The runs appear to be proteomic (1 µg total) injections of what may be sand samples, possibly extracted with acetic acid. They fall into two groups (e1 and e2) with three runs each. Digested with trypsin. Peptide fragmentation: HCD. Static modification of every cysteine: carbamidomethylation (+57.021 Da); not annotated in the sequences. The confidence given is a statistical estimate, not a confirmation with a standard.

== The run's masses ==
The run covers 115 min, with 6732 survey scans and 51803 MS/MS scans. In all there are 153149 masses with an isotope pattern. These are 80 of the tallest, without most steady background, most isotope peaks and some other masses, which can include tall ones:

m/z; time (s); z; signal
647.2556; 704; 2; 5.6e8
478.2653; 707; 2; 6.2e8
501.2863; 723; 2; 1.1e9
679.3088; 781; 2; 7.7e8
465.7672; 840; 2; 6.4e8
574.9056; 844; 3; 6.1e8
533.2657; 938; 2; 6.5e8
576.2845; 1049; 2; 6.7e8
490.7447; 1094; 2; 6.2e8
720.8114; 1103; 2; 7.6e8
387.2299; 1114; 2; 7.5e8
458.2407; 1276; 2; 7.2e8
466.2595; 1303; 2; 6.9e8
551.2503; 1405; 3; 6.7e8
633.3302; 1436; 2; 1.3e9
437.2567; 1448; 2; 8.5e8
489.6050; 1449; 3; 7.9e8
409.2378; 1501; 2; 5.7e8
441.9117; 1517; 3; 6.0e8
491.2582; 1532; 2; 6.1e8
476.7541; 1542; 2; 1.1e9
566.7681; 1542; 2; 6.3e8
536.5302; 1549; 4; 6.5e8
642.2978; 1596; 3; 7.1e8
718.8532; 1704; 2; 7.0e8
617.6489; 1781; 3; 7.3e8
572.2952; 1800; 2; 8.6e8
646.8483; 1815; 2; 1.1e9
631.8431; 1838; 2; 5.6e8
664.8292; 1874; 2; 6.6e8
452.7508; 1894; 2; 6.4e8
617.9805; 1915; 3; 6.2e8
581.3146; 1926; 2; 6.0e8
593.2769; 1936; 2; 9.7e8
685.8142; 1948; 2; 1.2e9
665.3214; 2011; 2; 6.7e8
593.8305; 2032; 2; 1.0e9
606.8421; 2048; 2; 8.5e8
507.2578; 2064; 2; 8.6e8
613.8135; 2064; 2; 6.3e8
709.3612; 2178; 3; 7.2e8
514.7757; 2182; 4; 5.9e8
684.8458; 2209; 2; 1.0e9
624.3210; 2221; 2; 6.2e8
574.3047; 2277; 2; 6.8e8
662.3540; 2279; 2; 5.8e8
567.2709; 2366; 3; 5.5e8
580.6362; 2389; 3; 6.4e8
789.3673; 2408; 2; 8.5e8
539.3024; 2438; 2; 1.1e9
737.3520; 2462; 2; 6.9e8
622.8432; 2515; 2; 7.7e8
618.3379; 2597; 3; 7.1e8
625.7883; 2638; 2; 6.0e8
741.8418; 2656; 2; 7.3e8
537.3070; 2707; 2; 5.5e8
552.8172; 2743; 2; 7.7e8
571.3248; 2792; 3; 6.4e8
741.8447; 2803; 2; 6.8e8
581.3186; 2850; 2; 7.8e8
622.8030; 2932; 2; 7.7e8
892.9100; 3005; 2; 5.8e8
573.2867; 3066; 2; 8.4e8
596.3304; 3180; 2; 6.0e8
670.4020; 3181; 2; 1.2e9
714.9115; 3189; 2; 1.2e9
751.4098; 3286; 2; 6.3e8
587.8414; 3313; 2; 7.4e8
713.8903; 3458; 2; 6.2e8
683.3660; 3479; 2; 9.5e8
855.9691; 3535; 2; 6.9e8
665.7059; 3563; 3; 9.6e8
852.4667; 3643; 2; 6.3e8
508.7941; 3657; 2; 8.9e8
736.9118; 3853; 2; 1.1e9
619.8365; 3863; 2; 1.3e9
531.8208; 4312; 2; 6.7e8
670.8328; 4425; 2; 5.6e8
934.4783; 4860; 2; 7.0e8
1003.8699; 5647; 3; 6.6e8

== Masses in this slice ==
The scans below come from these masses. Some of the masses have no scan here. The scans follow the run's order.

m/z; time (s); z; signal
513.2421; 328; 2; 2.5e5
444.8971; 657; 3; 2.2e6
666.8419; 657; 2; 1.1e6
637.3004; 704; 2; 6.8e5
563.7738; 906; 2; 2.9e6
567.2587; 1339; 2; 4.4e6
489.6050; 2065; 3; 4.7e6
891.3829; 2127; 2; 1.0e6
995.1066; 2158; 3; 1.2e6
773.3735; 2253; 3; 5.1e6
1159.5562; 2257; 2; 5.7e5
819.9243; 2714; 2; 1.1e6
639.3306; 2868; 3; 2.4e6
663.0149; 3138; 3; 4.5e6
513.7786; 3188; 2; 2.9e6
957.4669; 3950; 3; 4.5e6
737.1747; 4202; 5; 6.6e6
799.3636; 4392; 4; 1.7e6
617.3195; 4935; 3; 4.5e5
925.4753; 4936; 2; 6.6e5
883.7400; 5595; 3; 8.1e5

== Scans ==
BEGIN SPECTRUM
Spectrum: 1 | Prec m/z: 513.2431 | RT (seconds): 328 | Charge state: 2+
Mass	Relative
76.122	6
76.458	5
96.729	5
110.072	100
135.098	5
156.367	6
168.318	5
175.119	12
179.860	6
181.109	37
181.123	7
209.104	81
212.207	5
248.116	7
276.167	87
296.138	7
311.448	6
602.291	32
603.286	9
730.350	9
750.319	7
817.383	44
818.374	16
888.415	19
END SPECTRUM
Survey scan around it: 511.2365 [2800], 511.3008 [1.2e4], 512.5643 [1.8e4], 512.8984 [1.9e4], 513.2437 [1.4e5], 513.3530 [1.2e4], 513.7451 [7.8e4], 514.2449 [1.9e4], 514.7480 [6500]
Ions assigned: 175.119 -> y(1) +R, 276.167 -> y(2) +T, 602.291 -> y(6), 730.350 -> y(7) +Q, 817.383 -> y(8) +S, 888.415 -> y(9) +A, 209.104 -> b(2) +HA, 296.138 -> b(3) +S, 750.319 -> b(8), 181.109 -> a(2), 110.072 -> immonium H
Likeliest peptide: HASQPGGDTR
Conf.: confident, 99%

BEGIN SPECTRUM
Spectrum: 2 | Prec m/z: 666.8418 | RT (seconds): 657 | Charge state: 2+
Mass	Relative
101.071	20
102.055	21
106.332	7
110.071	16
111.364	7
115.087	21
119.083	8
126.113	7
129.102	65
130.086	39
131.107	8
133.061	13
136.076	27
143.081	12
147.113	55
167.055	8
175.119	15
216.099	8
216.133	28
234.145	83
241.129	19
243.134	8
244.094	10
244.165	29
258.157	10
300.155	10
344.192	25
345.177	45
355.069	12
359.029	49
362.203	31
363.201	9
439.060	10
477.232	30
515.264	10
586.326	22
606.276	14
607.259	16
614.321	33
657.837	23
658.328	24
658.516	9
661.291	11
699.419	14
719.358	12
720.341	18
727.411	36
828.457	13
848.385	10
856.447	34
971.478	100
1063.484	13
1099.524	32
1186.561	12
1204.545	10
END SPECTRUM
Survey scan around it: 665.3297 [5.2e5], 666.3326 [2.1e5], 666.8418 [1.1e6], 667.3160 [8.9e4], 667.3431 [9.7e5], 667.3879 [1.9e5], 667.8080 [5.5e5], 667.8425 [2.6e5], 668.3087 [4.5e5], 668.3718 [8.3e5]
Ions assigned: 147.113 -> y(1) +K, 234.145 -> y(2) +S, 362.203 -> y(3) +Q, 477.232 -> y(4) +D, 606.276 -> y(5) +E, 719.358 -> y(6) +L, 258.157 -> b(2) +TR, 515.264 -> b(4) +EQ, 614.321 -> b(5) +V, 727.411 -> b(6) +L, 856.447 -> b(7) +E, 971.478 -> b(8) +D, 1099.524 -> b(9) +Q, 1186.561 -> b(10) +S, 129.102 -> y(1)-18, 130.086 -> y(1)-17, 216.133 -> y(2)-18, 344.192 -> y(3)-18, 345.177 -> y(3)-17, 241.129 -> b(2)-17, 586.326 -> a(5), 699.419 -> a(6), 828.457 -> a(7), 657.837 -> precursor-18^2, 658.328 -> precursor-17^2, 216.099 -> int(QS), 243.134 -> int(LE), 244.094 -> int(DQ), 101.071 -> immonium Q, 102.055 -> immonium E
Likeliest peptide: TREQVLEDQSK
Conf.: confident, 99%

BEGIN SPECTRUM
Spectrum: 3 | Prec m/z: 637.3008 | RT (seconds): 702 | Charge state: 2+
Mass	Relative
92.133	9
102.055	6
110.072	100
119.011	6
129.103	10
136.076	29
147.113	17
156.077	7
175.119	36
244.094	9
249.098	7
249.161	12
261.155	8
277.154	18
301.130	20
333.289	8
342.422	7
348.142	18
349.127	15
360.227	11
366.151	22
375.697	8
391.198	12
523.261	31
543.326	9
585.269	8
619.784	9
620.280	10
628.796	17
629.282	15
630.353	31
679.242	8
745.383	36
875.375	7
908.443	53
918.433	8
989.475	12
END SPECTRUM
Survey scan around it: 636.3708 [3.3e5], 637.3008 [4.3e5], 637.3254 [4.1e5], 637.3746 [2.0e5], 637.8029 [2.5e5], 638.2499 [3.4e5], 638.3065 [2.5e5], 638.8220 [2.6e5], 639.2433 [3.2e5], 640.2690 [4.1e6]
Ions assigned: 175.119 -> y(1) +R, 543.326 -> y(5), 630.353 -> y(6) +S, 745.383 -> y(7) +D, 908.443 -> y(8) +Y, 523.261 -> y(9)^2 +H, 366.151 -> b(3) +NNH, 348.142 -> b(3)-18, 349.127 -> b(3)-17, 628.796 -> precursor-17^2, 301.130 -> int(HY), 110.072 -> immonium H, 136.076 -> immonium Y
Likeliest peptide: NNHYDSPAVTR
Conf.: confident, 99%

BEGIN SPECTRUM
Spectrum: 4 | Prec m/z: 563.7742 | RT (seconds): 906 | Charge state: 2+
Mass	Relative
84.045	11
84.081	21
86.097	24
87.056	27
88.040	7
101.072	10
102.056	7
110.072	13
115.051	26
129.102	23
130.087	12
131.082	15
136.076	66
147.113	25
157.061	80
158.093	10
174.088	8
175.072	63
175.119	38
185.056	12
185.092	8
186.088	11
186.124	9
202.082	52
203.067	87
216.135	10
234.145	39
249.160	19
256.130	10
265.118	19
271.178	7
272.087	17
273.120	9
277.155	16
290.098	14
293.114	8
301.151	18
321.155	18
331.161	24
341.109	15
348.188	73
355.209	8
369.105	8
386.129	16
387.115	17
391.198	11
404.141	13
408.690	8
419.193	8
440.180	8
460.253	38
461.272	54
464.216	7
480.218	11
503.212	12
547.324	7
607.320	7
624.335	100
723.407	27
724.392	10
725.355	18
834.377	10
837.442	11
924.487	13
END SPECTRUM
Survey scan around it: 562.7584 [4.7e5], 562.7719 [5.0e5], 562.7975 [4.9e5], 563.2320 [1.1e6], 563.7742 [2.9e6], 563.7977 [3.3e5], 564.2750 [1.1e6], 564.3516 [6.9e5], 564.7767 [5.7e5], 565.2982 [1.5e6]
Ions assigned: 147.113 -> y(1) +K, 234.145 -> y(2) +S, 348.188 -> y(3) +N, 461.272 -> y(4) +I, 624.335 -> y(5) +Y, 723.407 -> y(6) +V, 837.442 -> y(7) +N, 924.487 -> y(8) +S, 203.067 -> b(2) +SD, 290.098 -> b(3) +S, 404.141 -> b(4) +N, 503.212 -> b(5) +V, 129.102 -> y(1)-18, 130.087 -> y(1)-17, 216.135 -> y(2)-18, 331.161 -> y(3)-17, 185.056 -> b(2)-18, 272.087 -> b(3)-18, 386.129 -> b(4)-18, 387.115 -> b(4)-17, 175.072 -> a(2), 174.088 -> int(SN-28), 202.082 -> int(SN), 249.160 -> int(YI-28), 277.155 -> int(YI), 301.151 -> int(SNV), 391.198 -> int(YIN), 464.216 -> int(SNVY), 84.081 -> immonium K-17, 86.097 -> immonium L/I, 87.056 -> immonium N, 88.040 -> immonium D, 136.076 -> immonium Y
Likeliest peptide: SDSNVYINSK
Conf.: confident, 99%

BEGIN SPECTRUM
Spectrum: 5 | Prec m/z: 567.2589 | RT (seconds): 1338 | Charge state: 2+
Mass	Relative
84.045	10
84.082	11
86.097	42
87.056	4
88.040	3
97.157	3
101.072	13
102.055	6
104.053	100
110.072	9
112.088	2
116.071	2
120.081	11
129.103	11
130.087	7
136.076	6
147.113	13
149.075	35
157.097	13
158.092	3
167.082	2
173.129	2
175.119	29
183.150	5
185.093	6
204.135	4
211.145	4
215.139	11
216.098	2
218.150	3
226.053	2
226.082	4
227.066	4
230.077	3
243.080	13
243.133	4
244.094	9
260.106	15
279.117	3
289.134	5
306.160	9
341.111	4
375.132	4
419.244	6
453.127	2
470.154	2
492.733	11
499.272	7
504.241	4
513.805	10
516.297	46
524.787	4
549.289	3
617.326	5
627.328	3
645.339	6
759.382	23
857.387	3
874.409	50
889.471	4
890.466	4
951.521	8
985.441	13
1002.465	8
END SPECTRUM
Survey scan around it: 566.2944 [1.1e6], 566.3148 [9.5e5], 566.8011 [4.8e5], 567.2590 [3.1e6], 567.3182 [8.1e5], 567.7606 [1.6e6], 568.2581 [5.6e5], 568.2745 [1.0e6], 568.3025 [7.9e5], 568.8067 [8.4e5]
Ions assigned: 175.119 -> y(1) +R, 306.160 -> y(2) +M, 419.244 -> y(3) +L, 516.297 -> y(4) +P, 645.339 -> y(5) +E, 759.382 -> y(6) +N, 874.409 -> y(7) +D, 1002.465 -> y(8) +Q, 260.106 -> b(2) +MQ, 375.132 -> b(3) +D, 158.092 -> y(1)-17, 289.134 -> y(2)-17, 499.272 -> y(4)-17, 627.328 -> y(5)-18, 857.387 -> y(7)-17, 985.441 -> y(8)-17, 492.733 -> y(8)-18^2, 243.080 -> b(2)-17, 183.150 -> int(PL-28), 211.145 -> int(PL), 216.098 -> int(QD-28), 230.077 -> int(DN), 244.094 -> int(QD), 84.045 -> immonium E-18, 86.097 -> immonium L/I, 87.056 -> immonium N, 88.040 -> immonium D, 101.072 -> immonium Q, 102.055 -> immonium E, 104.053 -> immonium M, 112.088 -> immonium R-17
Likeliest peptide: MQDNEPLMR
Conf.: confident, 99%

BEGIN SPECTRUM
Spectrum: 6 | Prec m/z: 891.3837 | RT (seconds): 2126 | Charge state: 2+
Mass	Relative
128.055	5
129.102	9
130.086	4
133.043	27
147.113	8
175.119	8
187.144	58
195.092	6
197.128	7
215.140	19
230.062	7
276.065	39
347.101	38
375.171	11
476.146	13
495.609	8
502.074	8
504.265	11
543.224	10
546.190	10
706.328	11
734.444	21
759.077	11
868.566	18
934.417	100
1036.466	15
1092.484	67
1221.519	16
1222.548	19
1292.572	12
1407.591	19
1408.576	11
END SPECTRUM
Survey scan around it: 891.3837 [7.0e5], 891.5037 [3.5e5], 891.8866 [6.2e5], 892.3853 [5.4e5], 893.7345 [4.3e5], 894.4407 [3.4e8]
Ions assigned: 147.113 -> y(1) +K, 504.265 -> y(4) +DEL, 706.328 -> y(6) +SD, 934.417 -> y(8) +PM, 1092.484 -> y(10) +GT, 1221.519 -> y(11) +E, 1292.572 -> y(12) +A, 1407.591 -> y(13) +D, 215.140 -> b(2) +TI, 375.171 -> b(3) +C, 129.102 -> y(1)-18, 130.086 -> y(1)-17, 197.128 -> b(2)-18, 543.224 -> b(5)-18, 187.144 -> a(2), 276.065 -> int(CD), 347.101 -> int(CDA), 476.146 -> int(CDAE), 546.190 -> int(PMSDD), 133.043 -> immonium C(cam)
Likeliest peptide: TICDAEGTPMSDDELK
Conf.: confident, 99%

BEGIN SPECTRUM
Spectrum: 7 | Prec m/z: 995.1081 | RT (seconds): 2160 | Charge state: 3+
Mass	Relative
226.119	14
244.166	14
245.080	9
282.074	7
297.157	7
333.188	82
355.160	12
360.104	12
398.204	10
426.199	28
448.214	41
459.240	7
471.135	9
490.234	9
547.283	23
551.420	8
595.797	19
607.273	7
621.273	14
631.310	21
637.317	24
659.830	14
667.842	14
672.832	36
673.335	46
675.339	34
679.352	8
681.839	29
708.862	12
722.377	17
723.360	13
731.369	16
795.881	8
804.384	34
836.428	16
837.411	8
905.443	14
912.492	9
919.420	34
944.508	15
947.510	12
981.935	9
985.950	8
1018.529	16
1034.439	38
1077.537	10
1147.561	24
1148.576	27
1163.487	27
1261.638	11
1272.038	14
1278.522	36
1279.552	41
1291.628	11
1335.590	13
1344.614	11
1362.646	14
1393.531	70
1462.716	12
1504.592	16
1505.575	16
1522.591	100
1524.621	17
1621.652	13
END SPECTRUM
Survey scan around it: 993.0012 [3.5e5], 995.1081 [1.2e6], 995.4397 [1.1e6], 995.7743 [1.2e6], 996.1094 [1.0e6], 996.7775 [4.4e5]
Ions assigned: 333.188 -> y(3) +GTR, 448.214 -> y(4) +D, 547.283 -> y(5) +V, 675.339 -> y(6) +Q, 804.384 -> y(7) +E, 919.420 -> y(8) +D, 1034.439 -> y(9) +D, 1163.487 -> y(10) +E, 1278.522 -> y(11) +D, 1393.531 -> y(12) +D, 1522.591 -> y(13) +E, 1621.652 -> y(14) +V, 1279.552 -> y(22)^2, 297.157 -> b(3) +APQ, 426.199 -> b(4) +E, 679.352 -> b(6) +PR, 905.443 -> b(8) +PE, 1018.529 -> b(9) +L, 1147.561 -> b(10) +E, 1261.638 -> b(11) +N, 631.310 -> b(11)^2, 1362.646 -> b(12) +T, 681.839 -> b(12)^2, 731.369 -> b(13)^2 +V, 795.881 -> b(14)^2 +E, 1504.592 -> y(13)-18, 1505.575 -> y(13)-17, 1335.590 -> y(23)-17^2, 672.832 -> b(12)-18^2, 673.335 -> b(12)-17^2, 722.377 -> b(13)-18^2, 398.204 -> a(4), 226.119 -> int(PQ), 355.160 -> int(PQE), 360.104 -> int(EDD)
Likeliest peptide: APQEPRPELENTVEDDEDDEQVDGTR
Conf.: confident, 99%

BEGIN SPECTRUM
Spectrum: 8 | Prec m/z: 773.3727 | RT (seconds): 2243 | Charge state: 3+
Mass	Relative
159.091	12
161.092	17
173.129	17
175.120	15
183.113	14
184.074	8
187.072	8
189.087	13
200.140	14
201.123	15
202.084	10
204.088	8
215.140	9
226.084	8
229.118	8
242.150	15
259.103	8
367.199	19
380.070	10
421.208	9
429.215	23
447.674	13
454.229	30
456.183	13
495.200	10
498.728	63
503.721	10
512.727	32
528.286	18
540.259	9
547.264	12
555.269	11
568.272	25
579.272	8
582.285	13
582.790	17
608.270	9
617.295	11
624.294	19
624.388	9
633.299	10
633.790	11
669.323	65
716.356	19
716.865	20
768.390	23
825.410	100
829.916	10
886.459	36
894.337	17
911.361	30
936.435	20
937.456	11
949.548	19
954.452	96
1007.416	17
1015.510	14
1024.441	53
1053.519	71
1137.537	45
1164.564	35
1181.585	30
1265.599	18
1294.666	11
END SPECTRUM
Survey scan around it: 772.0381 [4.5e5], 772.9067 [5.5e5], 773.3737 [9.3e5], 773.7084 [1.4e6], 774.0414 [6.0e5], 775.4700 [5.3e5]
Ions assigned: 367.199 -> y(3) +GYK, 454.229 -> y(4) +S, 568.272 -> y(5) +N, 669.323 -> y(6) +T, 768.390 -> y(7) +V, 825.410 -> y(8) +G, 954.452 -> y(9) +E, 1053.519 -> y(10) +V, 1181.585 -> y(11) +Q, 1294.666 -> y(12) +I, 829.916 -> y(15)^2 +HNL, 189.087 -> b(2) +TS, 911.361 -> b(9), 456.183 -> b(9)^2, 1024.441 -> b(10) +L, 512.727 -> b(10)^2, 1137.537 -> b(11) +I, 1265.599 -> b(12) +Q, 633.299 -> b(12)^2, 936.435 -> y(9)-18, 1164.564 -> y(11)-17, 582.285 -> y(11)-18^2, 582.790 -> y(11)-17^2, 894.337 -> b(9)-17, 447.674 -> b(9)-17^2, 1007.416 -> b(10)-17, 503.721 -> b(10)-18^2, 624.294 -> b(12)-18^2, 161.092 -> a(2), 173.129 -> int(VT-28), 183.113 -> int(VT-18), 184.074 -> int(SN-18), 187.072 -> int(DA), 201.123 -> int(VT), 202.084 -> int(SN), 229.118 -> int(VE), 242.150 -> int(IQ), 259.103 -> int(NSG)
Likeliest peptide: TSNNDAGHNLIQVEGVTNSGYK
Conf.: confident, 99%

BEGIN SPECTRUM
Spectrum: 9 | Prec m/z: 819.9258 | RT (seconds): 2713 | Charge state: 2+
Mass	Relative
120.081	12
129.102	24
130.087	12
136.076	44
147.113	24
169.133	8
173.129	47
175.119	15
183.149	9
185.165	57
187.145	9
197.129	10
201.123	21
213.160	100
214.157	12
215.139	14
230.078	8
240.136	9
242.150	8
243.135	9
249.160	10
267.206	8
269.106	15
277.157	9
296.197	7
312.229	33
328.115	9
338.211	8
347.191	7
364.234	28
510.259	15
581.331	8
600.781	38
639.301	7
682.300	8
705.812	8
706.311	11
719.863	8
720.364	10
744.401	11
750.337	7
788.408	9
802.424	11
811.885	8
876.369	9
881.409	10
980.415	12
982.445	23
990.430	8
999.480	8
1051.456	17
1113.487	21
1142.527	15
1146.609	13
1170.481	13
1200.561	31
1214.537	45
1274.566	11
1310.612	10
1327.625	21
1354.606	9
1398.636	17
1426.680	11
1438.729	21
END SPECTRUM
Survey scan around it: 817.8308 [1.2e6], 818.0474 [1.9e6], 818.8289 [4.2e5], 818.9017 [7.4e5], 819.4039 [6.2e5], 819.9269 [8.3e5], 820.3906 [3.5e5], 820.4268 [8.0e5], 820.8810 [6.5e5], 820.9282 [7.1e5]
Ions assigned: 147.113 -> y(1) +K, 347.191 -> y(3) +AE, 510.259 -> y(4) +Y, 639.301 -> y(5) +E, 881.409 -> y(7) +NQ, 982.445 -> y(8) +T, 1113.487 -> y(9) +M, 1214.537 -> y(10) +T, 1327.625 -> y(11) +L, 1426.680 -> y(12) +V, 213.160 -> b(2) +VL, 312.229 -> b(3) +V, 129.102 -> y(1)-18, 130.087 -> y(1)-17, 750.337 -> y(6)-17, 1310.612 -> y(11)-17, 185.165 -> a(2), 187.145 -> int(LT-28), 197.129 -> int(LT-18), 215.139 -> int(LT), 136.076 -> immonium Y
Likeliest peptide: VLVLTMTNQEYAEK
Conf.: confident, 99%

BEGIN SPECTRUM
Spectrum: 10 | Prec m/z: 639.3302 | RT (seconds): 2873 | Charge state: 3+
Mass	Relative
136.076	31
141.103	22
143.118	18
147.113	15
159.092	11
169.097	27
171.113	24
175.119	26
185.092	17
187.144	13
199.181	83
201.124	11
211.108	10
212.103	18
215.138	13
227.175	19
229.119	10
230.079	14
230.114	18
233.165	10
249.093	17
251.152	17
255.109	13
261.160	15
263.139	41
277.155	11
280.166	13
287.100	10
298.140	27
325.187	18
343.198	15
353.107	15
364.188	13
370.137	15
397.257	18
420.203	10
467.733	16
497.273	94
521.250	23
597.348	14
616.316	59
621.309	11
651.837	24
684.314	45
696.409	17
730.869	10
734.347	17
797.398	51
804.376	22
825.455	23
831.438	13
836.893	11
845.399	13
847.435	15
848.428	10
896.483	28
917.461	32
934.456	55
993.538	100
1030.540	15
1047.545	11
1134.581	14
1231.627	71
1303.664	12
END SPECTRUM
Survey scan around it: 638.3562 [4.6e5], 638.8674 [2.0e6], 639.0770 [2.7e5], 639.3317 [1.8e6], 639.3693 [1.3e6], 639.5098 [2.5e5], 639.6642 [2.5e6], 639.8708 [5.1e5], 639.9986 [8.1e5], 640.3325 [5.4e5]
Ions assigned: 175.119 -> y(1) +R, 420.203 -> y(3) +MN, 521.250 -> y(4) +T, 684.314 -> y(5) +Y, 797.398 -> y(6) +L, 934.456 -> y(7) +H, 467.733 -> y(7)^2, 1047.545 -> y(8) +I, 1134.581 -> y(9) +S, 1231.627 -> y(10) +P, 616.316 -> y(10)^2, 651.837 -> y(11)^2 +A, 730.869 -> y(13)^2 +GT, 845.399 -> y(15)^2 +DN, 227.175 -> b(2) +LL, 836.893 -> y(15)-17^2, 199.181 -> a(2), 212.103 -> int(GTA-18), 230.114 -> int(GTA), 287.100 -> int(DNG), 136.076 -> immonium Y
Likeliest peptide: LLDNGTAPSIHLYTMNR
Conf.: confident, 99%
Probable co-eluting peptide: GLIPAEVAEHLK (2+), giving 147.113 -> y(1), 171.113 -> b(2), 397.257 -> y(3), 696.409 -> y(6), 896.483 -> y(8), 993.538 -> y(9)

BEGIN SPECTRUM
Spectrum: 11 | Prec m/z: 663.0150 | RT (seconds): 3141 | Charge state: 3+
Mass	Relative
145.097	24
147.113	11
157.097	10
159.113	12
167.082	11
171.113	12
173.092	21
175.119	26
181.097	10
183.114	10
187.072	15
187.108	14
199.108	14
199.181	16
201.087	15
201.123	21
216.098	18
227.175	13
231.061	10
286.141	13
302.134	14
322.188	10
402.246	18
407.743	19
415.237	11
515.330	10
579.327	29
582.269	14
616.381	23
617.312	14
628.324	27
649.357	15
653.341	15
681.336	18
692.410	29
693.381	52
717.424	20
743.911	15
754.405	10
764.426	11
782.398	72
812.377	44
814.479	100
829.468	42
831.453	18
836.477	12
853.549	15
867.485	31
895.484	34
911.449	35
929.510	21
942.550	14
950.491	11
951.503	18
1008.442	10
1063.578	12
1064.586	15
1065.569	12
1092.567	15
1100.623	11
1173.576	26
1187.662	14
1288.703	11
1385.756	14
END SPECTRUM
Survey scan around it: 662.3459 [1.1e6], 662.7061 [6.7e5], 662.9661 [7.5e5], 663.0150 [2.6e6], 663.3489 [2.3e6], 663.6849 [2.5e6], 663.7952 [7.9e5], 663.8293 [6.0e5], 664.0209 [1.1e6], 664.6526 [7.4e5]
Ions assigned: 175.119 -> y(1) +R, 579.327 -> y(5), 692.410 -> y(6) +I, 829.468 -> y(7) +H, 415.237 -> y(7)^2, 942.550 -> y(8) +I, 1100.623 -> y(10) +SA, 1187.662 -> y(11) +S, 1288.703 -> y(12) +T, 1385.756 -> y(13) +P, 693.381 -> y(13)^2, 743.911 -> y(14)^2 +T, 187.072 -> b(2) +AD, 286.141 -> b(3) +V
Likeliest peptide: ADVTNTPTSSAIHIFSAVR
Conf.: confident, 99%
Probable co-eluting peptide: DDGQVMVMEFR (2+), giving 231.061 -> b(2), 322.188 -> y(2), 582.269 -> y(4), 681.336 -> y(5), 812.377 -> y(6), 911.449 -> y(7)

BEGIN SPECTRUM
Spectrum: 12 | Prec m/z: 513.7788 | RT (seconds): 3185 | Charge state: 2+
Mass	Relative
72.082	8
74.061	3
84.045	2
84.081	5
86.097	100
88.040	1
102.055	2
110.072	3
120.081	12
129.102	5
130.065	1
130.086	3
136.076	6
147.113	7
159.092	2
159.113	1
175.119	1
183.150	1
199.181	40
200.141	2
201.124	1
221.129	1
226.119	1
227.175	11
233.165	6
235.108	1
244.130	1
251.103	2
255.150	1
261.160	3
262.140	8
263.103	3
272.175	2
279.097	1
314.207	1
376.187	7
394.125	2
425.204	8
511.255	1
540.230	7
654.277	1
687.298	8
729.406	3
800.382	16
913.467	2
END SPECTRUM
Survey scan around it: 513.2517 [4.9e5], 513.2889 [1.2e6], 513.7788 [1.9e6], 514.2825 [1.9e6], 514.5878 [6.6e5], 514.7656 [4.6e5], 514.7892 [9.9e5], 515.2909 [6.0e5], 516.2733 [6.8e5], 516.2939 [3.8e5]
Ions assigned: 147.113 -> y(1) +K, 262.140 -> y(2) +D, 425.204 -> y(3) +Y, 540.230 -> y(4) +D, 687.298 -> y(5) +F, 800.382 -> y(6) +L, 913.467 -> y(7) +I, 227.175 -> b(2) +LI, 129.102 -> y(1)-18, 130.086 -> y(1)-17, 244.130 -> y(2)-18, 199.181 -> a(2), 233.165 -> int(LF-28), 235.108 -> int(FD-28), 251.103 -> int(DY-28), 261.160 -> int(LF), 263.103 -> int(FD), 279.097 -> int(DY), 376.187 -> int(LFD), 394.125 -> int(DYD), 84.081 -> immonium K-17, 86.097 -> immonium L/I, 88.040 -> immonium D, 120.081 -> immonium F, 136.076 -> immonium Y
Likeliest peptide: LILFDYDK
Conf.: confident, 98%

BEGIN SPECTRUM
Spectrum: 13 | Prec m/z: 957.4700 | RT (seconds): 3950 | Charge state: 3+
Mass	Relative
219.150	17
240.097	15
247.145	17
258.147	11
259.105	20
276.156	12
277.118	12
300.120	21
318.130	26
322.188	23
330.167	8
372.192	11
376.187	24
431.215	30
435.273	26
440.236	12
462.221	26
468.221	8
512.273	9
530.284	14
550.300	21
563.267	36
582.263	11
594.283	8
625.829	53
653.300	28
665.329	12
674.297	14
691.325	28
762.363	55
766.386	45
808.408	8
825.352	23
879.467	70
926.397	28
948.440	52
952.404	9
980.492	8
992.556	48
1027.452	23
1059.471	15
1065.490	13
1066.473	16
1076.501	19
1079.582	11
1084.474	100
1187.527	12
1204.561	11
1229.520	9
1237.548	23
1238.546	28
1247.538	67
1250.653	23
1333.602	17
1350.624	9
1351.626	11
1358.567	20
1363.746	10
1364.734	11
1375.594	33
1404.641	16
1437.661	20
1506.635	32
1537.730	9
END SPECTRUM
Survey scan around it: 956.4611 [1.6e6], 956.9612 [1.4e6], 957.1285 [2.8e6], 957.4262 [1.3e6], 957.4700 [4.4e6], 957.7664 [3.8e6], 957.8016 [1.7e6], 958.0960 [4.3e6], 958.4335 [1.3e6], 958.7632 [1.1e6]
Ions assigned: 435.273 -> y(3) +FLR, 550.300 -> y(4) +D, 665.329 -> y(5) +D, 825.352 -> y(6) +C, 926.397 -> y(7) +T, 1027.452 -> y(8) +T, 1084.474 -> y(9) +G, 1247.538 -> y(10) +Y, 1375.594 -> y(11) +Q, 1506.635 -> y(12) +M, 468.221 -> b(5), 582.263 -> b(6) +N, 653.300 -> b(7) +A, 766.386 -> b(8) +L, 879.467 -> b(9) +L, 440.236 -> b(9)^2, 992.556 -> b(10) +I, 1079.582 -> b(11) +S, 1250.653 -> b(13) +NG, 625.829 -> b(13)^2, 1363.746 -> b(14) +L, 1066.473 -> y(9)-18, 1229.520 -> y(10)-18, 1358.567 -> y(11)-17, 259.105 -> int(SNG), 376.187 -> int(DFL)
Likeliest peptide: TASAHNALLISNGLMQYGTTCDDFLR via the M+1 peak
Conf.: probable, 90%

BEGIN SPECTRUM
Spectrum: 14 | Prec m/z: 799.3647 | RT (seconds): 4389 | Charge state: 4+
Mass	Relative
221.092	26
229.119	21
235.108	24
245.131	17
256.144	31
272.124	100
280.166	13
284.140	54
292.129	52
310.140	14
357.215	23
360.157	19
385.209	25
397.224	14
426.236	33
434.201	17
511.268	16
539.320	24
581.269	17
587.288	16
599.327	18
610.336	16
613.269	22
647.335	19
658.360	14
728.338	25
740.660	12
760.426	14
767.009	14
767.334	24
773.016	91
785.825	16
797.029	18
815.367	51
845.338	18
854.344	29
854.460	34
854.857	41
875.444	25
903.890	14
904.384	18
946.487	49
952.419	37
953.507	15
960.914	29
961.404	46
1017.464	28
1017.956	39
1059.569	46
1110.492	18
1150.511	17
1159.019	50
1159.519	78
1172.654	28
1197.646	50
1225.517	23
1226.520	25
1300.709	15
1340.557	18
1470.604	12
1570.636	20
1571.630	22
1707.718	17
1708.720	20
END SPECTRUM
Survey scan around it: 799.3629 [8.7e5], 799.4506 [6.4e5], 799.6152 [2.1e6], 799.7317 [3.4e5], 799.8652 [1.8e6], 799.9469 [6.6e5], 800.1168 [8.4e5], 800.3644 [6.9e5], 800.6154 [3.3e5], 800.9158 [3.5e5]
Ions assigned: 434.201 -> y(4), 581.269 -> y(5) +F, 728.338 -> y(6) +F, 815.367 -> y(7) +S, 952.419 -> y(8) +H, 1225.517 -> y(11) +GSE, 613.269 -> y(11)^2, 1340.557 -> y(12) +D, 1570.636 -> y(14) +TE, 785.825 -> y(14)^2, 1707.718 -> y(15) +H, 854.344 -> y(15)^2, 903.890 -> y(16)^2 +V, 960.914 -> y(17)^2 +N, 1017.464 -> y(18)^2 +I, 1110.492 -> y(19)^2 +W, 740.660 -> y(19)^3, 1159.019 -> y(20)^2 +P, 773.016 -> y(20)^3, 272.124 -> b(3) +GVD, 385.209 -> b(4) +L, 587.288 -> b(6) +MA, 360.157 -> y(3)-17, 1150.511 -> y(10)-18, 845.338 -> y(15)-18^2, 357.215 -> a(4), 221.092 -> int(YG), 229.119 -> int(DL), 235.108 -> int(AY), 245.131 -> int(LM), 256.144 -> int(PW-28), 284.140 -> int(PW), 292.129 -> int(AYG), 397.224 -> int(PWI), 511.268 -> int(PWIN), 610.336 -> int(PWINV), 904.384 -> y(16)^2 isotope, 1159.519 -> y(20)^2 isotope, 1226.520 -> y(11) isotope, 1571.630 -> y(14) isotope, 1708.720 -> y(15) isotope
Likeliest peptide: GVDLMAYGAPWINVHTEDGSEHSFFGSDR
Conf.: confident, 99%

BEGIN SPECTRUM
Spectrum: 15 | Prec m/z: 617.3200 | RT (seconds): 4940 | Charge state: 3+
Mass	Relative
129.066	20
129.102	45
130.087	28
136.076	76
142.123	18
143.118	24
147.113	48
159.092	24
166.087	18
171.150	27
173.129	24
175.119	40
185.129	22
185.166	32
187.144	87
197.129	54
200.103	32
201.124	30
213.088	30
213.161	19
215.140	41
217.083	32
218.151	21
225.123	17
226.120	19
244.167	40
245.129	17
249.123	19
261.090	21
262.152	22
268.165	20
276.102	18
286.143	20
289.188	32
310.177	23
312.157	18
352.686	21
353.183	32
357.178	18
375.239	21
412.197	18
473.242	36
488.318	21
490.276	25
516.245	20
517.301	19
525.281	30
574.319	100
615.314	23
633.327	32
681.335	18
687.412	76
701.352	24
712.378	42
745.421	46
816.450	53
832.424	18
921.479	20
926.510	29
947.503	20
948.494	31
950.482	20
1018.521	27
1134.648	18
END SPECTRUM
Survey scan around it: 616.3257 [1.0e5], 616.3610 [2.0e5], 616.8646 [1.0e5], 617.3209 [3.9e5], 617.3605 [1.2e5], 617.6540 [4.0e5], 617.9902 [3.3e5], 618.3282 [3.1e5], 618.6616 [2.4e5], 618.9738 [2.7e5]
Ions assigned: 147.113 -> y(1) +K, 218.151 -> y(2) +A, 289.188 -> y(3) +A, 517.301 -> y(5) +LD, 574.319 -> y(6) +G, 687.412 -> y(7) +I, 816.450 -> y(8) +E, 947.503 -> y(9) +M, 1018.521 -> y(10) +A, 633.327 -> b(6), 832.424 -> b(8) +AQ, 129.102 -> y(1)-18, 130.087 -> y(1)-17, 201.124 -> y(2)-17, 516.245 -> b(5)-18, 615.314 -> b(6)-18, 286.143 -> int(GVE), 357.178 -> int(GLDA)
Likeliest peptide: FGVETVAQAMEIGLDAAK
Conf.: confident, 99%

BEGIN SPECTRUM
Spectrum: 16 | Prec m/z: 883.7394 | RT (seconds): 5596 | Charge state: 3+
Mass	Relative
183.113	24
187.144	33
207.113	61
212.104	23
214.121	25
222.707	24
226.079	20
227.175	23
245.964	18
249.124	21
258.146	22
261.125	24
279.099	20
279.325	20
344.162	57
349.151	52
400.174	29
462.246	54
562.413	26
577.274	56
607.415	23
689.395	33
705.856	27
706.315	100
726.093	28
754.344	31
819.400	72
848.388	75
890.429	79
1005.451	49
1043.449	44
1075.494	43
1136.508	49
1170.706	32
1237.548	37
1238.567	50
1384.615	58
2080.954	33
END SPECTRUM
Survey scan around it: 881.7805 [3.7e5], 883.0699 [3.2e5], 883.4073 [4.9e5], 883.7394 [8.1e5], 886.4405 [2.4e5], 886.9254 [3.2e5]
Ions assigned: 462.246 -> y(3) +TWR, 577.274 -> y(4) +D, 706.315 -> y(5) +E, 819.400 -> y(6) +L, 890.429 -> y(7) +A, 1005.451 -> y(8) +D, 1136.508 -> y(9) +M, 1237.548 -> y(10) +T, 1384.615 -> y(11) +F, 349.151 -> b(3) +SFN, 207.113 -> a(2), 212.104 -> int(PN), 214.121 -> int(NV), 249.124 -> int(FT), 261.125 -> int(PY)
Likeliest peptide: SFNVGPNPYTWFTMDALEDTWR via the M+2 peak
Conf.: probable, 90%

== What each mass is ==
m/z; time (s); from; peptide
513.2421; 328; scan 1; HASQPGGDTR
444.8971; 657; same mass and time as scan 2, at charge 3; TREQVLEDQSK
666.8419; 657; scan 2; TREQVLEDQSK
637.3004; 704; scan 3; NNHYDSPAVTR
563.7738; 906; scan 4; SDSNVYINSK
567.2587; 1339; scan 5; MQDNEPLMR
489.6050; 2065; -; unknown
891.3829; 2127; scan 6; TICDAEGTPMSDDELK
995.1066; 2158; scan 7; APQEPRPELENTVEDDEDDEQVDGTR
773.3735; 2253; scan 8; TSNNDAGHNLIQVEGVTNSGYK
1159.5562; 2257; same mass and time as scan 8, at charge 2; TSNNDAGHNLIQVEGVTNSGYK
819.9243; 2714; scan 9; VLVLTMTNQEYAEK
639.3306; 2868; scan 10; LLDNGTAPSIHLYTMNR
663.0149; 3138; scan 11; ADVTNTPTSSAIHIFSAVR
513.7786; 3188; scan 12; LILFDYDK
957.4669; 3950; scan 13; TASAHNALLISNGLMQYGTTCDDFLR via the M+1 peak
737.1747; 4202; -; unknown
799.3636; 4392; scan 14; GVDLMAYGAPWINVHTEDGSEHSFFGSDR
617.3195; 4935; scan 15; FGVETVAQAMEIGLDAAK
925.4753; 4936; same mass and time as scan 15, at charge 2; FGVETVAQAMEIGLDAAK
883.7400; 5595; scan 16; SFNVGPNPYTWFTMDALEDTWR via the M+2 peak